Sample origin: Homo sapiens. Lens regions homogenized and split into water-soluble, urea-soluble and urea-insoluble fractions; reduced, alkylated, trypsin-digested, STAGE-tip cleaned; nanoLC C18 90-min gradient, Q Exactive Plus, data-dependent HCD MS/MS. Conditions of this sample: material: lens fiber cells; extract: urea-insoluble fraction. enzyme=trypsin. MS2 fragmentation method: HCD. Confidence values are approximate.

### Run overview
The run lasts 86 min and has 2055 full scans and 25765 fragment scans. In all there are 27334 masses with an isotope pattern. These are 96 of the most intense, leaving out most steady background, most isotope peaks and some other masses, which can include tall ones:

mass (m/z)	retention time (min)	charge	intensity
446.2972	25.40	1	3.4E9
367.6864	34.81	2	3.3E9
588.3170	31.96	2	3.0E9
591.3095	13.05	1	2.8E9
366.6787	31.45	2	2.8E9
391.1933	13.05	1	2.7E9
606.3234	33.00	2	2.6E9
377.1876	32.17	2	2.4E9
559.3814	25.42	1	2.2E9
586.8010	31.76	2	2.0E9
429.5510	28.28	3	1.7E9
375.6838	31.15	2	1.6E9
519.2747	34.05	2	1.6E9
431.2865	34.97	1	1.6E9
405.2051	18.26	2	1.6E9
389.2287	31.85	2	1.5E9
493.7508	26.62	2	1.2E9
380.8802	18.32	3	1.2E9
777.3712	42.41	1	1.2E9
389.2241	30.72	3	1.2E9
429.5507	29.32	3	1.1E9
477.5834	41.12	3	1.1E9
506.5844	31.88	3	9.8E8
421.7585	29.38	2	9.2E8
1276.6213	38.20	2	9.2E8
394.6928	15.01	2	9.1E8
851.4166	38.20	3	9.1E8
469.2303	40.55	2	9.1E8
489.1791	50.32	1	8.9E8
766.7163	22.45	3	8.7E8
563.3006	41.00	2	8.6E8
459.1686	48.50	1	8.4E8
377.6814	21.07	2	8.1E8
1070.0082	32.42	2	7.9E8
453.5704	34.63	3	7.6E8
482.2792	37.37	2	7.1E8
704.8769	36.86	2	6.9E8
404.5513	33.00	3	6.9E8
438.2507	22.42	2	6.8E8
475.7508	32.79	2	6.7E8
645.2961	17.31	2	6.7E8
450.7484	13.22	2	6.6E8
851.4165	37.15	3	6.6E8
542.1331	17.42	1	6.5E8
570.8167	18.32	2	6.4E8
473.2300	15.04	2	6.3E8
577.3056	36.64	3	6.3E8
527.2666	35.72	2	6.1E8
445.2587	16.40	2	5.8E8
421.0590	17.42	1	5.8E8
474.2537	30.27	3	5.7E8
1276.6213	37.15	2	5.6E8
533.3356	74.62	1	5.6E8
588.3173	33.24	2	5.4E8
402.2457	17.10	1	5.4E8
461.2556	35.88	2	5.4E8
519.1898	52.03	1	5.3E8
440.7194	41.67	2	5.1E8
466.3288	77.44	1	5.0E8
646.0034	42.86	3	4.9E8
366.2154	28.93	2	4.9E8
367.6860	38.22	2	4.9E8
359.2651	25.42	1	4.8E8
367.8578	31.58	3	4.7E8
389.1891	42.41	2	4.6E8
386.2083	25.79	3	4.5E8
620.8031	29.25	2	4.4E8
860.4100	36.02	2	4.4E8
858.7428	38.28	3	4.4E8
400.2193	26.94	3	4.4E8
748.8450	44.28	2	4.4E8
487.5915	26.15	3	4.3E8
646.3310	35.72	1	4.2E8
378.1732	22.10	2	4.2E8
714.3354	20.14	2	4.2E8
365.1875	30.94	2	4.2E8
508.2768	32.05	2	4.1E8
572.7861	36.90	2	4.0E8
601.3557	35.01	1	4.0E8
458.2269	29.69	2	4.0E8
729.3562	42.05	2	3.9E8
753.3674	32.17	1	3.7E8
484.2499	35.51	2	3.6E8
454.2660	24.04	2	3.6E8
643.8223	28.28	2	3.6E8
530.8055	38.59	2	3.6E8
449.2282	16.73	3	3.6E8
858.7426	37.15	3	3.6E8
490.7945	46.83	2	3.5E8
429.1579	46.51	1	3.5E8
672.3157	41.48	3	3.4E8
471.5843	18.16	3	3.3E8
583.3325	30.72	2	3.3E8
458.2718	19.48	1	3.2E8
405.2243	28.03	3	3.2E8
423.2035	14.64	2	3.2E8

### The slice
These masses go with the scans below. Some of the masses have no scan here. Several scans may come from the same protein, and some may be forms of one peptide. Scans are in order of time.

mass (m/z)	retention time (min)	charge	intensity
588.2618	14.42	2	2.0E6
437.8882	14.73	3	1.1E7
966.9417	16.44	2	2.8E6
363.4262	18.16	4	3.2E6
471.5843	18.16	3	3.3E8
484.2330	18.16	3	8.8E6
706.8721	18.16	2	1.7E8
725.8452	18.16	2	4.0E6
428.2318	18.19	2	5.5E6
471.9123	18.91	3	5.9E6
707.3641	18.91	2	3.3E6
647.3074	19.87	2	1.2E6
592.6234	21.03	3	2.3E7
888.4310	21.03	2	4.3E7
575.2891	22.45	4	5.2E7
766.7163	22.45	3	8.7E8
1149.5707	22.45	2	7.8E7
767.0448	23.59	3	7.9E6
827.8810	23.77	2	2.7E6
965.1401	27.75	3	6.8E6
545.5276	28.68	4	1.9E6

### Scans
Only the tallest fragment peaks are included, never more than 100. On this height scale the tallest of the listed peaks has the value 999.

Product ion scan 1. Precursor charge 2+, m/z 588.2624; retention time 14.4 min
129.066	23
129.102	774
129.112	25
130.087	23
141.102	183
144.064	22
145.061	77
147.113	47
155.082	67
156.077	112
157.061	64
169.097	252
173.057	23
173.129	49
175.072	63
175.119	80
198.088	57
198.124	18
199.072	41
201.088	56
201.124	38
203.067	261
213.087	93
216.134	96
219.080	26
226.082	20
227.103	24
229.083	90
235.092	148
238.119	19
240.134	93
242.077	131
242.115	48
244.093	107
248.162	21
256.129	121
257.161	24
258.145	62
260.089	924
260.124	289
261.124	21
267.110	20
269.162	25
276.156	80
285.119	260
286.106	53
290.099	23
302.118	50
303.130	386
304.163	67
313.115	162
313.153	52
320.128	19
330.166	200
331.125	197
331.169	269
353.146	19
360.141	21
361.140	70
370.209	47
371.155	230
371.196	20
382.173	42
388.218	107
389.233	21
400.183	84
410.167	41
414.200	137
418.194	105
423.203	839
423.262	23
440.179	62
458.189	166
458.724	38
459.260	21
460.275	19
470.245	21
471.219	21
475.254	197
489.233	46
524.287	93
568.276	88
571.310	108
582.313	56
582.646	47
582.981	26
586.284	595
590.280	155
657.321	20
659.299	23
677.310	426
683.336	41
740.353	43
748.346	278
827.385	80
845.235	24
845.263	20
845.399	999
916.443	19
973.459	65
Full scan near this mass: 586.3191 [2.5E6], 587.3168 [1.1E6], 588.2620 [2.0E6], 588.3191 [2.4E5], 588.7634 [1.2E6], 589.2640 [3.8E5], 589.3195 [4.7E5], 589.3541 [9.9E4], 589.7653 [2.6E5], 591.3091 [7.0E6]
Fragment annotation:
- y9+, 845.399
- b3+, 260.089
- y9++, 423.203
- PASDSK internal, 586.284
- y7+, 677.310
- a4+, 303.130
- y3+, 260.124
- y8+, 748.346
- b2+, 203.067
- AP internal, 169.097
- PASD internal, 371.155
- b4+, 331.125
- y5+, 475.254
- AP-CO internal, 141.102
- PASDS internal, 458.189
- b4-H2O+, 313.115
- y6+, 590.280
- y9-H2O++, 414.200
- b3-H2O+, 242.077
- PAS internal, 256.129
- DGA internal, 244.093
- y4+, 388.218
- SDSK internal, 418.194
- SK internal, 216.134
- APA internal, 240.134
- y9-H2O+, 827.385
- y2-H2O+, 145.061
- PG internal, 155.082
- y11+, 973.459
- a2+, 175.072
- y3-H2O+, 242.115
- y4-H2O+, 370.209
- b5-H2O+, 410.167
- y10++, 458.724
- DG internal, 173.057
- y7-H2O+, 659.299
- SDS internal, 290.099
- GA internal, 129.066
- y4-NH3+, 371.196
- PAS-H2O internal, 238.119
- y10+, 916.443
- SK-H2O internal, 198.124
Hits:
1. SDGAPASDSKPGS (0.99)

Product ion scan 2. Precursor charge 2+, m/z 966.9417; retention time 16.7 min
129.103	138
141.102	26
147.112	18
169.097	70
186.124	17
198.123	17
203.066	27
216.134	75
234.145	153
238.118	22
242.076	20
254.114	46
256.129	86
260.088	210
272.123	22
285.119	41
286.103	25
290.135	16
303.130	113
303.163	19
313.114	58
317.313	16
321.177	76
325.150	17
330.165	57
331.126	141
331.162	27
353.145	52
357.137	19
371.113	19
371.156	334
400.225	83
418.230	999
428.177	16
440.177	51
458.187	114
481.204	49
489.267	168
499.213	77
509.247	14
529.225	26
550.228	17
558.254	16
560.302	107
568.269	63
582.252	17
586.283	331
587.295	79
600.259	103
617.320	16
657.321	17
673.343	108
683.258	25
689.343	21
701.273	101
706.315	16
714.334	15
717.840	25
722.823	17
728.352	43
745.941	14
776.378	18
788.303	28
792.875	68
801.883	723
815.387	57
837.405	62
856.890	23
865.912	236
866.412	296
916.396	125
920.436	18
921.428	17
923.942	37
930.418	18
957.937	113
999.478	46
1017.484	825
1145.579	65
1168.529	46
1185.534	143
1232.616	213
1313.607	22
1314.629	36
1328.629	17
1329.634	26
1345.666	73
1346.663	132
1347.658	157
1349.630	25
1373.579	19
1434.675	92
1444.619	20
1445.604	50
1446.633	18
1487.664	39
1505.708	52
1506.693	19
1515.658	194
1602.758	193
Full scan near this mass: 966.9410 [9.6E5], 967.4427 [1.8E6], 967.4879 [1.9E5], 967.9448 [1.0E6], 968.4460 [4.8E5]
Compared with scan 1, the neutral mass is about 757.36 Da heavier. Recurring here: scan 1's b2+, b3+ and b4+. Shifted by that mass: that scan's y3+ to 1017.484 (y11+ here), y4+ to 1145.579 (y12+ here), y5+ to 1232.616 (y13+ here), y7+ to 1434.675 (y15+ here), y8+ to 1505.708 (y16+ here).
Fragment annotation:
- y4+, 418.230
- y11+, 1017.484
- y17++, 801.883
- PASD internal, 371.156
- PASDSK internal, 586.283
- y19++ isotope, 866.412
- y19++, 865.912
- y13+, 1232.616
- b3+, 260.088
- b17+, 1515.658
- y17+, 1602.758
- y5+, 489.267
- y2+, 234.145
- b4+, 331.126
- y1-H2O+, 129.103
- b10+, 916.396
- PASDS internal, 458.187
- precursor-H2O++, 957.937
- a4+, 303.130
- y6+, 560.302
- b8+, 701.273
- y15+, 1434.675
- PAS internal, 256.129
- b6+, 499.213
- y3+, 321.177
- y2-H2O+, 216.134
- AP internal, 169.097
- y17-H2O++, 792.875
- y12+, 1145.579
- y18++, 837.405
- b4-H2O+, 313.114
- y16+, 1505.708
- b6-H2O+, 481.204
- EAA-H2O internal, 254.114
- y11-H2O+, 999.478
- a17+, 1487.664
- b9+, 788.303
- b2+, 203.066
- DSK internal, 331.162
- AP-CO internal, 141.102
- y14-H2O+, 1329.634
- PGSSEA internal, 529.225
- b8-H2O+, 683.258
- y15++, 717.840
- EAA internal, 272.123
- PAS-H2O internal, 238.118
- y7+, 689.343
- b16+, 1444.619
- b3-H2O+, 242.076
- y3-H2O+, 303.163
- b15+, 1373.579
- y8+, 776.378
- y10+, 920.436
- y1+, 147.112
- b5+, 428.177
- y11++, 509.247
Hits:
1. SDGAPASDSKPGSSEAAPSSK (0.99)

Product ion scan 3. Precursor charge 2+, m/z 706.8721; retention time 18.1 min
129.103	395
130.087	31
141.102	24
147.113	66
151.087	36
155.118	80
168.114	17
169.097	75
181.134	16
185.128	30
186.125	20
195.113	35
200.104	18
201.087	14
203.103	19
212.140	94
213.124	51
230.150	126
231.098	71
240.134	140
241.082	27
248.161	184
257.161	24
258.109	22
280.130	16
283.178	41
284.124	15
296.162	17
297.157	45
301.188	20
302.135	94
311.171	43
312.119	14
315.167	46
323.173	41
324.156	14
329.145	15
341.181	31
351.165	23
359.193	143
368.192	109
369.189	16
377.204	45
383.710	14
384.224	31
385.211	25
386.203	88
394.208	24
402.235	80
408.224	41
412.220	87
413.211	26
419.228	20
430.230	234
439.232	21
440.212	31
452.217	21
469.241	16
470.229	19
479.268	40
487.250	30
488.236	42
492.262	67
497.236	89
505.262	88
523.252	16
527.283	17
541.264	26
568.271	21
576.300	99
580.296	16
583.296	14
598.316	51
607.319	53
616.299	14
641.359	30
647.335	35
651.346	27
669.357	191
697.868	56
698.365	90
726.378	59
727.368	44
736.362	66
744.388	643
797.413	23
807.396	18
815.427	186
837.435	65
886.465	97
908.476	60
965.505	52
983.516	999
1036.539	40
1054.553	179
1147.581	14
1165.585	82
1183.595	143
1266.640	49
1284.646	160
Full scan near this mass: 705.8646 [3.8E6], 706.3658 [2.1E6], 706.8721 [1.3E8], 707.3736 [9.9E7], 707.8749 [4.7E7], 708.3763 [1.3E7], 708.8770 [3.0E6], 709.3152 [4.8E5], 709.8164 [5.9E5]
Fragment annotation:
- y10+, 983.516
- y7+, 744.388
- y1-H2O+, 129.103
- b4+, 430.230
- b7+, 669.357
- y8+, 815.427
- y2+, 248.161
- y11+, 1054.553
- y13+, 1284.646
- y12+, 1183.595
- b3+, 359.193
- APA internal, 240.134
- b2+, 230.150
- PAAQ internal, 368.192
- y5+, 576.300
- y9+, 886.465
- b2-H2O+, 212.140
- TEA internal, 302.135
- precursor-NH3++, 698.365
- PAAQE internal, 497.236
- y4+, 505.262
- b4-H2O+, 412.220
- b12+, 1165.585
- a4+, 402.235
- AP internal, 169.097
- TE internal, 231.098
- y10++, 492.262
- y1+, 147.113
- b10+, 908.476
- y7-H2O+, 726.378
- precursor-H2O++, 697.868
- y10-H2O+, 965.505
- b2-NH3+, 213.124
- b6+, 598.316
- b13+, 1266.640
- y3+, 377.204
- y7-NH3+, 727.368
- APAA internal, 311.171
- y4-NH3+, 488.236
- PAAPA internal, 408.224
- b11+, 1036.539
- y6+, 647.335
- b3-H2O+, 341.181
- y1-NH3+, 130.087
- a7+, 641.359
- y4-H2O+, 487.250
- b7-H2O+, 651.346
- AP-CO internal, 141.102
- y8-H2O+, 797.413
- QE internal, 258.109
- b9++, 419.228
- TE-CO internal, 203.103
- AQ internal, 200.104
- b5+, 527.283
- AQE internal, 329.145
- TEA-H2O internal, 284.124
- b8++, 383.710
- b12-H2O+, 1147.581
- EA internal, 201.087
- b12++, 583.296
Hits:
1. KTEAPAAPAAQETK (0.99)

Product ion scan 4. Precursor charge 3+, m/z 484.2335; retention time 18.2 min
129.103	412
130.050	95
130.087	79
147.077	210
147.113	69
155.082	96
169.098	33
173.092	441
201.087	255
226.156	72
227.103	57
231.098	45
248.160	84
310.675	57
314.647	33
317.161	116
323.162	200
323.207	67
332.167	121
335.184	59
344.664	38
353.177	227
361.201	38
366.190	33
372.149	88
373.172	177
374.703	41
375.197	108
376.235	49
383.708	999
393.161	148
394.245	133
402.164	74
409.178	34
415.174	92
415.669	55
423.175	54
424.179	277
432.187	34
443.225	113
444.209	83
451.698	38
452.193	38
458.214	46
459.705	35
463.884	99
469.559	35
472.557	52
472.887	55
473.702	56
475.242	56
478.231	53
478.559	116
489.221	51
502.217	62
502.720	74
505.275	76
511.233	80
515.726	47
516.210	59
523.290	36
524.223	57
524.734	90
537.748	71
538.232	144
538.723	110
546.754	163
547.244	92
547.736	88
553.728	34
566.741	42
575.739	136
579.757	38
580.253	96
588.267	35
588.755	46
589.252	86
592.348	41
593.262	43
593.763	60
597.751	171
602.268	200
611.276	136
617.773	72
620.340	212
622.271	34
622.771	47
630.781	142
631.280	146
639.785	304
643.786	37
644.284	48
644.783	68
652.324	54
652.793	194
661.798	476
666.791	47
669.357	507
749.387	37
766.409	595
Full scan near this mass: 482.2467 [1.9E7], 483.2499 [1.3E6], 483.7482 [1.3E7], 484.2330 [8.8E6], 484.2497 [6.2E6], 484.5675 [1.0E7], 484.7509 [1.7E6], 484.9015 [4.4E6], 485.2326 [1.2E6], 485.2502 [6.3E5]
Against scan 3, the neutral mass is about 37.95 Da heavier. Shared peaks include that scan's b7+, b8++, y1+ and y2+. Shifted by that mass, divided by the ion's charge: scan 3's b12++ to 602.268, y10++ to 511.233.
Fragment annotation:
- b8++, 383.708
- b8+, 766.409
- b7+, 669.357
- y13++, 661.798
- y1-H2O+, 129.103
- b12++, 602.268
- b13++, 652.793
- y11++, 546.754
- y12++, 611.276
- precursor-NH3+++, 478.559
- b8-NH3++, 375.197
- y2+, 248.160
- y10++, 511.233
- y1-NH3+, 130.087
- y10-NH3++, 502.720
- y11-H2O++, 537.748
- y1+, 147.113
- b13-NH3++ isotope, 644.783
- b12-H2O++ isotope, 593.763
- b7++, 335.184
- b7-NH3+, 652.324
- precursor-H2O+++, 478.231
- b13-NH3++, 644.284
- b12-H2O++, 593.262
- b8-H2O++, 374.703
- b8-NH3+, 749.387
- b13-H2O++, 643.786
Hits:
1. KTEAPAAPAAQETK plus a calcium ion in place of two protons (+37.947 Da), site not determined (0.85)
2. other (0.15)

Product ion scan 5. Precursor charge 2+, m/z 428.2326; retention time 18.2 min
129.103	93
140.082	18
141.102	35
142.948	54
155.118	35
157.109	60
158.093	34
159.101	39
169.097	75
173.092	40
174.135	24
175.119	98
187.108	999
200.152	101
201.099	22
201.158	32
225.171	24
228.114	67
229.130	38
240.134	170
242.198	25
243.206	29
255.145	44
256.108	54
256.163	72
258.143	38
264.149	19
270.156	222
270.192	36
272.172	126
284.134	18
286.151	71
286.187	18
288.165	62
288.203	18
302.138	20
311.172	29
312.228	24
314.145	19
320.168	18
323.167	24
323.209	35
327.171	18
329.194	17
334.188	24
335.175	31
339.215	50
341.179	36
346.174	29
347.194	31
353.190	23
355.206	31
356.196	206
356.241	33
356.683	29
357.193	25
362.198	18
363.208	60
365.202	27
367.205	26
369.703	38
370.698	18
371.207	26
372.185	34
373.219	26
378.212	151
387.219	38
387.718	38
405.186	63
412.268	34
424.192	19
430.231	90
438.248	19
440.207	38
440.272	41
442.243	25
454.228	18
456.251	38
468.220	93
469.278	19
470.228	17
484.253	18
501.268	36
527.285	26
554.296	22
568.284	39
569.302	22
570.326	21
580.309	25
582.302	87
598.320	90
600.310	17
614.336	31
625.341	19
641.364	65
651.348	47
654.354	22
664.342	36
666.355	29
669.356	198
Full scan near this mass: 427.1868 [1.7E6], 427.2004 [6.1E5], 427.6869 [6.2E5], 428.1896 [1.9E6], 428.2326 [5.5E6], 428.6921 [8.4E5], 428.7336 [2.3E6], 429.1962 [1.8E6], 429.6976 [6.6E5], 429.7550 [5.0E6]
Compared with scan 3, the neutral mass is about 557.28 Da lighter. The two peak together, so the shorter may have broken off the longer in the ion source. Recurring here: that scan's b4+, b5+, b6+ and b7+. Moved by the same mass: that scan's y7+ to 187.108 (y2+ here), y8+ to 258.143 (y3+ here).
Fragment annotation:
- y2+, 187.108
- b7+, 669.356
- y3-H2O+, 240.134
- b4+, 430.231
- b6+, 598.320
- y2-H2O+, 169.097
- a7+, 641.364
- b7-H2O+, 651.348
- y3+, 258.143
- b3-H2O+, 341.179
- y4-H2O+, 311.172
- b5+, 527.285
- b6-H2O+, 580.309
- a6+, 570.326
- TEA internal, 302.138
- b5++, 264.149
Hits:
1. KTEAPAAPA (0.95)

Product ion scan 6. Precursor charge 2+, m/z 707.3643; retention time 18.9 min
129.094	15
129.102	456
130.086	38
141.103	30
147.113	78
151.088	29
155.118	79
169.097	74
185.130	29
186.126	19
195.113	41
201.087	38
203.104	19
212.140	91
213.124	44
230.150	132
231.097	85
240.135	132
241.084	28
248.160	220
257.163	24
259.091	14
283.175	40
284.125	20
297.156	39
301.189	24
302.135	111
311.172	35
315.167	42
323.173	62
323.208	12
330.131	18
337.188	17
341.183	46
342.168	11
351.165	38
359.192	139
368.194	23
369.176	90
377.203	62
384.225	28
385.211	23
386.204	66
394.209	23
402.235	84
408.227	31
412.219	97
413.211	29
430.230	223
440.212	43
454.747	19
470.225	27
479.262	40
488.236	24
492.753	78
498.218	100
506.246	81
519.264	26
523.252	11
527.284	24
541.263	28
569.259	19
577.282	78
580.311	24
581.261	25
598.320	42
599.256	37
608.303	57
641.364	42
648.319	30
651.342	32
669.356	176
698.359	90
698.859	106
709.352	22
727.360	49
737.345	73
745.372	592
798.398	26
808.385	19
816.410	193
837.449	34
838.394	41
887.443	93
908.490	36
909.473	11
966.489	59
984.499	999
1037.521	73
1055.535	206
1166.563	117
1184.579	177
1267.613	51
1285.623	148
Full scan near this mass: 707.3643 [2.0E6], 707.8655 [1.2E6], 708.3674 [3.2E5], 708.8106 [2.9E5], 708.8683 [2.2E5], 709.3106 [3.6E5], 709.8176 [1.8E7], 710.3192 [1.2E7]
Compared with scan 3, the neutral mass is about 0.98 Da heavier. Recurring here: that scan's b4+, b5+, b6+, b7+, b10+, y1+, y2+ and y3+. Moved by the same mass: scan 3's b11+ to 1037.521, b12+ to 1166.563, b13+ to 1267.613, y4+ to 506.246, y5+ to 577.282.
Fragment annotation:
- y10+, 984.499
- y7+, 745.372
- y1-H2O+, 129.102
- b4+, 430.230
- y2+, 248.160
- y11+, 1055.535
- y8+, 816.410
- y12+, 1184.579
- b7+, 669.356
- y13+, 1285.623
- b3+, 359.192
- b2+, 230.150
- APA internal, 240.135
- b12+, 1166.563
- TEA internal, 302.135
- precursor-H2O++ isotope, 698.859
- PAAQ[+0.9840]E internal, 498.218
- b4-H2O+, 412.219
- y9+, 887.443
- b2-H2O+, 212.140
- precursor-H2O++, 698.359
- EAPA internal, 369.176
- TE internal, 231.097
- a4+, 402.235
- y4+, 506.246
- y10++, 492.753
- y5+, 577.282
- y1+, 147.113
- AP internal, 169.097
- b11+, 1037.521
- y3+, 377.203
- y10-H2O+, 966.489
- b13+, 1267.613
- y7-H2O+, 727.360
- b3-H2O+, 341.183
- b2-NH3+, 213.124
- b6+, 598.320
- a7+, 641.364
- PAAPAA internal, 479.262
- EA internal, 201.087
- y1-NH3+, 130.086
- b10+, 908.490
- APAA internal, 311.172
- b9+, 837.449
- b7-H2O+, 651.342
- PAAPA internal, 408.227
- y6+, 648.319
- AP-CO internal, 141.103
- Q[+0.9840]E-H2O internal, 241.084
- b11++, 519.264
- y8-H2O+, 798.398
- y4-H2O+, 488.236
- b6-H2O+, 580.311
- b5+, 527.284
- TEA-H2O internal, 284.125
- b10++, 454.747
- TE-CO internal, 203.104
- AQ[+0.9840]E internal, 330.131
- PAAP internal, 337.188
- Q[+0.9840]E internal, 259.091
- b3-NH3+, 342.168
Hits:
1. KTEAPAAPAAQ[+0.9840]ETK (0.99)

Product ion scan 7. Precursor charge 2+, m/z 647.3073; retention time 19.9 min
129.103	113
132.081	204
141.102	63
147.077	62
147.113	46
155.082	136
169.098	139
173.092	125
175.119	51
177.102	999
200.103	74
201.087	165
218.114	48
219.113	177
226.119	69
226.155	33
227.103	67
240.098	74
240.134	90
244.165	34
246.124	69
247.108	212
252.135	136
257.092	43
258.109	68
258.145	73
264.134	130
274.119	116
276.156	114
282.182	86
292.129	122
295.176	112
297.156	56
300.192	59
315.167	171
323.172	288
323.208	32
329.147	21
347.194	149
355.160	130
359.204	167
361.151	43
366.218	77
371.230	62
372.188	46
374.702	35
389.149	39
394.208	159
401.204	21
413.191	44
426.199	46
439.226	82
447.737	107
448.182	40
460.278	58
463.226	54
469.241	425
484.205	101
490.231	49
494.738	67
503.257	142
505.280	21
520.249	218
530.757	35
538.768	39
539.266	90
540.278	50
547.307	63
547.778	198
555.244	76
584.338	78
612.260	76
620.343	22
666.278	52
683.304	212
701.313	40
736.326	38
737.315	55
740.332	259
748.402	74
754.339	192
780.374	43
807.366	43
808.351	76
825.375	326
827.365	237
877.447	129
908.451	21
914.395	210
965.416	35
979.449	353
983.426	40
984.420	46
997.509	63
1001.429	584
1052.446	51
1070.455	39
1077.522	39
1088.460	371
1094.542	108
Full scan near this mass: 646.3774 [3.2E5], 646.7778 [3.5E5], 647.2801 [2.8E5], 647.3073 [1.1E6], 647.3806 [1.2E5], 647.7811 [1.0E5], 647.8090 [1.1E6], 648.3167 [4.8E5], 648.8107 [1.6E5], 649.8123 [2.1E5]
Fragment annotation:
- y6+, 469.241
- b10+, 979.449
- b8+, 825.375
- APGP internal, 323.172
- b6+, 683.304
- b7+, 754.339
- y4+, 315.167
- PGPAA internal, 394.208
- b2+, 169.098
- PGP internal, 252.135
- PEQ internal, 355.160
- PEQE internal, 484.205
- AAP internal, 240.134
- b5+, 555.244
- PEQEQ internal, 612.260
- b8-NH3+, 808.351
- y3-H2O+, 200.103
- APG internal, 226.119
- a2+, 141.102
- y2+, 147.077
- y4-H2O+, 297.156
- b7-NH3+, 737.315
- b6-NH3+, 666.278
- y7+, 540.278
- y3+, 218.114
- b4+, 426.199
- y5+, 372.188
- b8-H2O+, 807.366
- b7-H2O+, 736.326
- EQA internal, 329.147
Hits:
1. APEQEQAAPGPAAG (0.99)

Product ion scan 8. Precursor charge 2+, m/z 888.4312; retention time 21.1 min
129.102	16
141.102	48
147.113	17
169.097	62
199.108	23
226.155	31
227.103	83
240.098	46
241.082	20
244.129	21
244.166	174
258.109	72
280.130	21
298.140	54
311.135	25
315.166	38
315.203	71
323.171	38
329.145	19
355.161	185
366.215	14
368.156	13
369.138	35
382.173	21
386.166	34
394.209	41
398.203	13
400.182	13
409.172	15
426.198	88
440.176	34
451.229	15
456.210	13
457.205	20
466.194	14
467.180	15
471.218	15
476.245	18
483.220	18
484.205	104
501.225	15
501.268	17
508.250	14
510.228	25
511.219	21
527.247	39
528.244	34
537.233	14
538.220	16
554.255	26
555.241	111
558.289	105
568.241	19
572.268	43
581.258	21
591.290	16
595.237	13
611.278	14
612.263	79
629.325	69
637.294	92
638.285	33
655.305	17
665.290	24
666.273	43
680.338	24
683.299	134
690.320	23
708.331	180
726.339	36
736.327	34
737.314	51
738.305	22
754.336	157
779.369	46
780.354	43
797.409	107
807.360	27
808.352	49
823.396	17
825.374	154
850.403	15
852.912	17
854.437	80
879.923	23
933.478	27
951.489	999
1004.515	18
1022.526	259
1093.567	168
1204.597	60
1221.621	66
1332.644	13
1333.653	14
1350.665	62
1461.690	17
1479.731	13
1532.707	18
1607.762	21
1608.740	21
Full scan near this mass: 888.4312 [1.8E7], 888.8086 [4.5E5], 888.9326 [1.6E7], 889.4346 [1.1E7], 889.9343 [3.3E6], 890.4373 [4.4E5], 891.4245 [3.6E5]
Compared with scan 7, the neutral mass is about 482.25 Da heavier. Shared peaks include that scan's b2+, b4+, b5+, b6+, b7+ and b8+. Moved by the same mass: scan 7's y2+ to 629.325 (y7+ here), y4+ to 797.409 (y9+ here), y5+ to 854.437 (y10+ here), y6+ to 951.489 (y11+ here), y7+ to 1022.526 (y12+ here).
Fragment annotation:
- y11+, 951.489
- y12+, 1022.526
- PEQ internal, 355.161
- y2+, 244.166
- y13+, 1093.567
- b7+, 754.336
- b8+, 825.374
- b6+, 683.299
- b5+, 555.241
- y9+, 797.409
- y6+, 558.289
- PEQE internal, 484.205
- b4+, 426.198
- PE internal, 227.103
- y10+, 854.437
- PEQEQ internal, 612.263
- EQ internal, 258.109
- y3+, 315.203
- y7+, 629.325
- y14+, 1221.621
- b2+, 169.097
- y15+, 1350.665
- y14-NH3+, 1204.597
- b3+, 298.140
- b7-NH3+, 737.314
- b8-NH3+, 808.352
- a2+, 141.102
- EQ-H2O internal, 240.098
- b6-NH3+, 666.273
- PGPAA internal, 394.209
- a5+, 527.247
- APGP internal, 323.171
- a7+, 726.339
- QEQ internal, 386.166
- b7-H2O+, 736.327
- y2-H2O+, 226.155
- y11-H2O+, 933.478
- b8-H2O+, 807.360
- EQA-H2O internal, 311.135
- b6-H2O+, 665.290
- precursor-NH3++, 879.923
- PE-CO internal, 199.108
- b3-H2O+, 280.130
- y17+, 1607.762
- QEQA internal, 457.205
- EQA internal, 329.145
- PAAGGE internal, 483.220
- b17+, 1532.707
- y12-H2O+, 1004.515
- y11++, 476.245
- y18++, 852.912
- a6+, 655.305
- y5+, 501.268
- y1+, 147.113
- y1-H2O+, 129.102
- PGPAAG internal, 451.229
- b4-NH3+, 409.172
- b5-H2O+, 537.233
- EQAA internal, 400.182
- QEQ-H2O internal, 368.156
- a4+, 398.203
Hits:
1. APEQEQAAPGPAAGGEAPK (0.99)

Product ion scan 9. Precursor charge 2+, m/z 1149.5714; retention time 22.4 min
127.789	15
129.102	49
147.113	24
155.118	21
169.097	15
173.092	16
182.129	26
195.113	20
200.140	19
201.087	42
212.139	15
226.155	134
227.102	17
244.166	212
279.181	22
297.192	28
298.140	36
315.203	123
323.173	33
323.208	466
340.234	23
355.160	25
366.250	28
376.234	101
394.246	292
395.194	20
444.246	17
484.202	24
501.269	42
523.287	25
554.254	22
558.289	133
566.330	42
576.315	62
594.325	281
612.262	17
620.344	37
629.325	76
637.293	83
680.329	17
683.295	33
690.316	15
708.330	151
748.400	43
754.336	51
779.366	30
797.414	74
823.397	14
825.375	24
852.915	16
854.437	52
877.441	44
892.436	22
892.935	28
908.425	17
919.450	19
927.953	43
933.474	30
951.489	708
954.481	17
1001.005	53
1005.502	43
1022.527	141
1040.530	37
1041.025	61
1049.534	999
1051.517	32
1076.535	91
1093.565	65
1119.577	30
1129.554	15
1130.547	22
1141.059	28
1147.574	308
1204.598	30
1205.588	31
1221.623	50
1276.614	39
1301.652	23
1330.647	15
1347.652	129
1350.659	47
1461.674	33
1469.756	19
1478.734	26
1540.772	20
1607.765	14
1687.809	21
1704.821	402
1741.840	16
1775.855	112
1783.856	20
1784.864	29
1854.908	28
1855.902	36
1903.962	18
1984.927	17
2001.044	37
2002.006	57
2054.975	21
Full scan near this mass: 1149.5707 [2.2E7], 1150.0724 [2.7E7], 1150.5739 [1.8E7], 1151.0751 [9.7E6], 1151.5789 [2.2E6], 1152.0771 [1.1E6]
Relative to scan 8, this peptide measures about 522.28 Da heavier. The peaks in common include scan 8's y10+, y11+, y12+, y13+, y14+, y15+, y17+ and y18++. Moved by the same mass: that scan's b6+ to 1205.588 (b11+ here), b7+ to 1276.614 (b12+ here), b8+ to 1347.652 (b13+ here), b17+ to 2054.975 (b22+ here).
Fragment annotation:
- y22++, 1049.534
- y11+, 951.489
- PPK internal, 323.208
- y18+, 1704.821
- PPKA internal, 394.246
- b6+, 594.325
- y2+, 244.166
- y12+, 1022.527
- y2-H2O+, 226.155
- y6+, 558.289
- b13+, 1347.652
- y3+, 315.203
- y19+, 1775.855
- y7+, 629.325
- y9+, 797.414
- y13+, 1093.565
- b6-H2O+, 576.315
- y22-NH3++, 1041.025
- y21++, 1001.005
- y10+, 854.437
- y14+, 1221.623
- y1-H2O+, 129.102
- y15+, 1350.659
- b20++, 927.953
- y12-NH3+, 1005.502
- y5+, 501.269
- b2+, 201.087
- a6+, 566.330
- b12+, 1276.614
- PPKAPE internal, 620.344
- y22-H2O++, 1040.530
- b3+, 298.140
- b20+ isotope, 1855.902
- APGP internal, 323.173
- PEQEQA internal, 683.295
- b11+, 1205.588
- y14-NH3+, 1204.598
- y11-H2O+, 933.474
- y3-H2O+, 297.192
- precursor-NH3++, 1141.059
- b20+, 1854.908
- y16+, 1478.734
- b5+, 523.287
- PEQ internal, 355.160
- y1+, 147.113
- PEQE internal, 484.202
- b22+, 2054.975
- PP internal, 195.113
- b4+, 395.194
- KA internal, 200.140
- y20+, 1903.962
- PEQEQ internal, 612.262
- y4+, 444.246
- EP internal, 227.102
- y18++, 852.915
- a2+, 173.092
- AP internal, 169.097
- y17+, 1607.765
Hits:
1. AEPPKAPEQEQAAPGPAAGGEAPK (0.99)

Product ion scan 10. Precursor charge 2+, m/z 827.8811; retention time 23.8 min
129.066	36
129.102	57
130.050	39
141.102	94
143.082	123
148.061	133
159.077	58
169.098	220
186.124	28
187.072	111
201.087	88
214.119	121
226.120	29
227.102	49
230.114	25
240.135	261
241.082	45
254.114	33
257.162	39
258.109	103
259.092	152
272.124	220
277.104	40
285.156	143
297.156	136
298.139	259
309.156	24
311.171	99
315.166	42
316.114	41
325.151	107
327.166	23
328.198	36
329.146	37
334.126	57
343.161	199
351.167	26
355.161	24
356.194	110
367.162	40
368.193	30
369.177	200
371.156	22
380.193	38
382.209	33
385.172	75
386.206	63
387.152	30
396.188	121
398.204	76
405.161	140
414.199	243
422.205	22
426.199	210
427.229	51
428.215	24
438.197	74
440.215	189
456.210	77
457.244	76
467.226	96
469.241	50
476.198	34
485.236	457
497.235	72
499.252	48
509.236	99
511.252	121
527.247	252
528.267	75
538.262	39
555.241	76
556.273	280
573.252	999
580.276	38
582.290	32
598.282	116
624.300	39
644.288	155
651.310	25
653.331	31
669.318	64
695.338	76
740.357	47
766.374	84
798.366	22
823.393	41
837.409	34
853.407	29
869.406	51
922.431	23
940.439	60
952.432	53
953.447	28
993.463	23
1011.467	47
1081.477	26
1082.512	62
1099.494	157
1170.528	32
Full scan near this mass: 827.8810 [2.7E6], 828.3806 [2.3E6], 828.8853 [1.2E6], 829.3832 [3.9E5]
Fragment annotation:
- y6+, 573.252
- b6+, 485.236
- b7+, 556.273
- AAP internal, 240.135
- PAE internal, 298.139
- PAESAA internal, 527.247
- b5+, 414.199
- AP internal, 169.098
- b3+, 272.124
- PAAGE internal, 426.199
- APAE internal, 369.177
- b4+, 343.161
- y12+, 1099.494
- y7+, 644.288
- y2-H2O+, 259.092
- AAAA internal, 285.156
- y4+, 405.161
- PAAG internal, 297.156
- y1+, 148.061
- b2+, 143.082
- AAA internal, 214.119
- b5-H2O+, 396.188
- GE internal, 187.072
- b4-H2O+, 325.151
- AGE internal, 258.109
- AAAP internal, 311.171
- b6-H2O+, 467.226
- AP-CO internal, 141.102
- AE internal, 201.087
- PAESA internal, 456.210
- y6-H2O+, 555.241
- a6+, 457.244
- PAES internal, 385.172
- a5+, 386.206
- b13+, 1082.512
- b11+, 940.439
- SA internal, 159.077
- y3+, 334.126
- b12+, 1011.467
- a4+, 315.166
- y3-H2O+, 316.114
- y2+, 277.104
- b7-H2O+, 538.262
- y1-H2O+, 130.050
- AAGE internal, 329.146
- AG internal, 129.066
- y5+, 476.198
- b3-H2O+, 254.114
- y13+, 1170.528
- b8+, 653.331
- y4-H2O+, 387.152
- b10+, 853.407
- y12-H2O+, 1081.477
- SAA internal, 230.114
- b12-H2O+, 993.463
- b11-H2O+, 922.431
- SAAP internal, 327.166
Hits:
1. AAEAAAAPAESAAPAAGEE (0.99)

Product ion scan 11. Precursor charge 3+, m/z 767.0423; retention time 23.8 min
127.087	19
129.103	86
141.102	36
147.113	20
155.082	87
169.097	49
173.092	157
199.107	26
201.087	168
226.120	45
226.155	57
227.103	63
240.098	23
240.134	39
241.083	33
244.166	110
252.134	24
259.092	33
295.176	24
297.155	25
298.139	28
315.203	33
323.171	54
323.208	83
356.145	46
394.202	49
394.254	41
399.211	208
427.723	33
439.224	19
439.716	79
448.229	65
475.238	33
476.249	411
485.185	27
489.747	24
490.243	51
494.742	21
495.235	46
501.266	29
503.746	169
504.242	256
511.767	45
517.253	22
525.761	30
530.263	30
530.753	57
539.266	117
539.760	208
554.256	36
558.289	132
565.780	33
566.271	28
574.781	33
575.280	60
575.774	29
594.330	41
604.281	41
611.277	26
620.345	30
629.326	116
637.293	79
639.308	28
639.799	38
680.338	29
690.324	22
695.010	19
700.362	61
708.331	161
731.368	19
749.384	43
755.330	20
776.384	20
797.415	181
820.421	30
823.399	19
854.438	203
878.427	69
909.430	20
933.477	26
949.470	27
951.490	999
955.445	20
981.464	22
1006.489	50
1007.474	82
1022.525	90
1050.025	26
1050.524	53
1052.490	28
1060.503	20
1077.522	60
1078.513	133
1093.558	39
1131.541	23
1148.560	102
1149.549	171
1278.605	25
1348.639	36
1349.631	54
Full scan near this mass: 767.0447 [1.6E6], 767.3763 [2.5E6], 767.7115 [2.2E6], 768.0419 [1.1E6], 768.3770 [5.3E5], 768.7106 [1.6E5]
Against scan 9, this peptide measures about 0.98 Da heavier. The peaks in common include scan 9's y5+, y6+, y7+, y9+, y10+, y11+, y12+ and y13+. Shifted by that mass, divided by the ion's charge: scan 9's b13+ to 1348.639, y22++ to 1050.025.
Fragment annotation:
- y11+, 951.490
- y11++, 476.249
- b10++, 539.760
- y9++, 399.211
- y10+, 854.438
- y9+, 797.415
- b2+, 201.087
- a2+, 173.092
- b10+, 1078.513
- y6+, 558.289
- y7+, 629.326
- y2+, 244.166
- y12+, 1022.525
- PG internal, 155.082
- y1-H2O+, 129.103
- PPK internal, 323.208
- EP internal, 227.103
- y8+, 700.362
- b10-H2O++, 530.753
- y2-H2O+, 226.155
- b13+ isotope, 1349.631
- APGP internal, 323.171
- y22++ isotope, 1050.524
- AP internal, 169.097
- PEQ[+0.9840] internal, 356.145
- APG internal, 226.120
- y12++, 511.767
- b6+, 594.330
- AAP internal, 240.134
- y13+, 1093.558
- AP-CO internal, 141.102
- b13+, 1348.639
- EQ[+0.9840] internal, 259.092
- y3+, 315.203
- y10++, 427.723
- b9++, 475.238
- EQ[+0.9840]-H2O internal, 241.083
- b8+, 820.421
- PPKAPE internal, 620.345
- y5+, 501.266
- b12++, 639.308
- b3+, 298.139
- PEQ[+0.9840]E internal, 485.185
- b9+, 949.470
- y11-H2O+, 933.477
- y22++, 1050.025
- EP-CO internal, 199.107
- AAPG internal, 297.155
- PGP internal, 252.134
- y1+, 147.113
- b10-H2O+, 1060.503
- PG-CO internal, 127.087
Hits:
1. AEPPKAPEQ[+0.9840]EQAAPGPAAGGEAPK (0.90)
2. AEPPKAPEQEQ[+0.9840]AAPGPAAGGEAPK (0.10)
These differ only in where the modification sits.

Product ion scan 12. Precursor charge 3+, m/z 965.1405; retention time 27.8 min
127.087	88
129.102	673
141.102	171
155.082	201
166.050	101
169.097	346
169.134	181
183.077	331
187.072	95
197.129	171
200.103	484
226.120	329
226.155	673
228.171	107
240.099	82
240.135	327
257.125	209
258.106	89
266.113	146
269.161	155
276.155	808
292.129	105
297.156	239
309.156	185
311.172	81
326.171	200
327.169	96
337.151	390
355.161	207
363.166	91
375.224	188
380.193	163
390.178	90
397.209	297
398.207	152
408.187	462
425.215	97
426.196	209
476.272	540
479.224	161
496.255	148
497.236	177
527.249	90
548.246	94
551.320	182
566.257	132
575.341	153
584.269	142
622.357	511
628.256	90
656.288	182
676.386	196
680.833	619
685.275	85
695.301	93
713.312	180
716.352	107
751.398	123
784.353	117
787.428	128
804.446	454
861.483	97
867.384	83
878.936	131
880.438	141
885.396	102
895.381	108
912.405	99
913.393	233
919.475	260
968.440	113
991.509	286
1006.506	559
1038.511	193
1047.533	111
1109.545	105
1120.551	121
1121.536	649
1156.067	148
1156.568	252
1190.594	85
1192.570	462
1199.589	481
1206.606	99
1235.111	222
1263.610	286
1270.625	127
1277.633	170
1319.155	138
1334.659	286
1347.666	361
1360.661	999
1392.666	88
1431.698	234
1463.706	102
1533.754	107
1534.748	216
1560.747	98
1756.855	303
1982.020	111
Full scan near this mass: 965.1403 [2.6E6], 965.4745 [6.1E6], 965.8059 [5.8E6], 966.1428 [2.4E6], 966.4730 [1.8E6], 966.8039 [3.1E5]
Fragment annotation:
- y13+, 1360.661
- y2+, 276.155
- PK internal, 226.155
- y10+, 1121.536
- y13++, 680.833
- y9+, 1006.506
- y4+, 476.272
- PKPVEA internal, 622.357
- b2+, 200.103
- y23++, 1199.589
- y11+, 1192.570
- b5-NH3+, 408.187
- y7+, 804.446
- b4-NH3+, 337.151
- y27++, 1347.666
- PA internal, 169.097
- b2-NH3+, 183.077
- GPA internal, 226.120
- PAA internal, 240.135
- y17+, 1756.855
- PVEA internal, 397.209
- y19++, 991.509
- y12+, 1263.610
- y8+, 919.475
- y22++ isotope, 1156.568
- GPAA internal, 297.156
- y14+, 1431.698
- y24++, 1235.111
- b3+, 257.125
- PAAN[+0.9840] internal, 355.161
- GP internal, 155.082
- PVE internal, 326.171
- y6+, 676.386
- y3+, 375.224
- PKPVE internal, 551.320
- PV-CO internal, 169.134
- PV internal, 197.129
- PA-CO internal, 141.102
- b6-NH3+, 479.224
- y5+, 575.341
- PAASA internal, 398.207
- b6+, 496.255
- y22++, 1156.067
- y26++, 1319.155
- b7-NH3+, 566.257
- y17++, 878.936
- y7-NH3+, 787.428
- y25++, 1270.625
- y21++, 1120.551
- y19+, 1982.020
- b10-NH3+, 895.381
- b16+, 1533.754
- VK internal, 228.171
- y14++, 716.352
- b10+, 912.405
- y15+, 1560.747
- b5+, 425.215
- PAAS internal, 327.169
- AN[+0.9840] internal, 187.072
- PAASAE internal, 527.249
- GP-CO internal, 127.087
- b3-NH3+, 240.099
- APAA internal, 311.172
Hits:
1. AQGPAASAEEPKPVEAPAAN[+0.9840]SDQTVTVKE (0.99)

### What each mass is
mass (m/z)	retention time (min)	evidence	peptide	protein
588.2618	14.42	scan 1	SDGAPASDSKPGS	BASP1
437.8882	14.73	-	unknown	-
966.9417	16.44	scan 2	SDGAPASDSKPGSSEAAPSSK	BASP1
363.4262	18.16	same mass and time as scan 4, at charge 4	KTEAPAAPAAQETK plus a calcium ion in place of two protons (+37.947 Da), site not determined	BASP1
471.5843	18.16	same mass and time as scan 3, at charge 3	KTEAPAAPAAQETK	BASP1
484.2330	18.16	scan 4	KTEAPAAPAAQETK with a calcium ion in place of two protons (+37.947 Da) (unlocalised)	BASP1
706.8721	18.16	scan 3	KTEAPAAPAAQETK	BASP1
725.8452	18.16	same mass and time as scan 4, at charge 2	KTEAPAAPAAQETK + a calcium ion in place of two protons (+37.947 Da) (site open)	BASP1
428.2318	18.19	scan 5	KTEAPAAPA	BASP1
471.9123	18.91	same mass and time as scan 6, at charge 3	KTEAPAAPAAQ[+0.9840]ETK	BASP1
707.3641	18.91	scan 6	KTEAPAAPAAQ[+0.9840]ETK	BASP1
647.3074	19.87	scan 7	APEQEQAAPGPAAG	BASP1
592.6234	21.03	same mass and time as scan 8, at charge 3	APEQEQAAPGPAAGGEAPK	BASP1
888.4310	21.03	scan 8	APEQEQAAPGPAAGGEAPK	BASP1
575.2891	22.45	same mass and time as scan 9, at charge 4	AEPPKAPEQEQAAPGPAAGGEAPK	BASP1
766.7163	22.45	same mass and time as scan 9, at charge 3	AEPPKAPEQEQAAPGPAAGGEAPK	BASP1
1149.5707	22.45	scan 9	AEPPKAPEQEQAAPGPAAGGEAPK	BASP1
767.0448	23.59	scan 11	AEPPKAPEQ[+0.9840]EQAAPGPAAGGEAPK (site uncertain)	BASP1
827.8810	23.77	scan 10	AAEAAAAPAESAAPAAGEE	BASP1
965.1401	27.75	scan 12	AQGPAASAEEPKPVEAPAAN[+0.9840]SDQTVTVKE	BASP1
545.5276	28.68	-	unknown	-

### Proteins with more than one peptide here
- Scans 1, 2, 3, 4, 5, 6, 7, 8, 9, 10, 11 and 12: 9 peptides of Brain acid soluble protein 1 (BASP1, P80723). These scans cover residues 98-140, 150-184 and 199-227 of its 227 residues.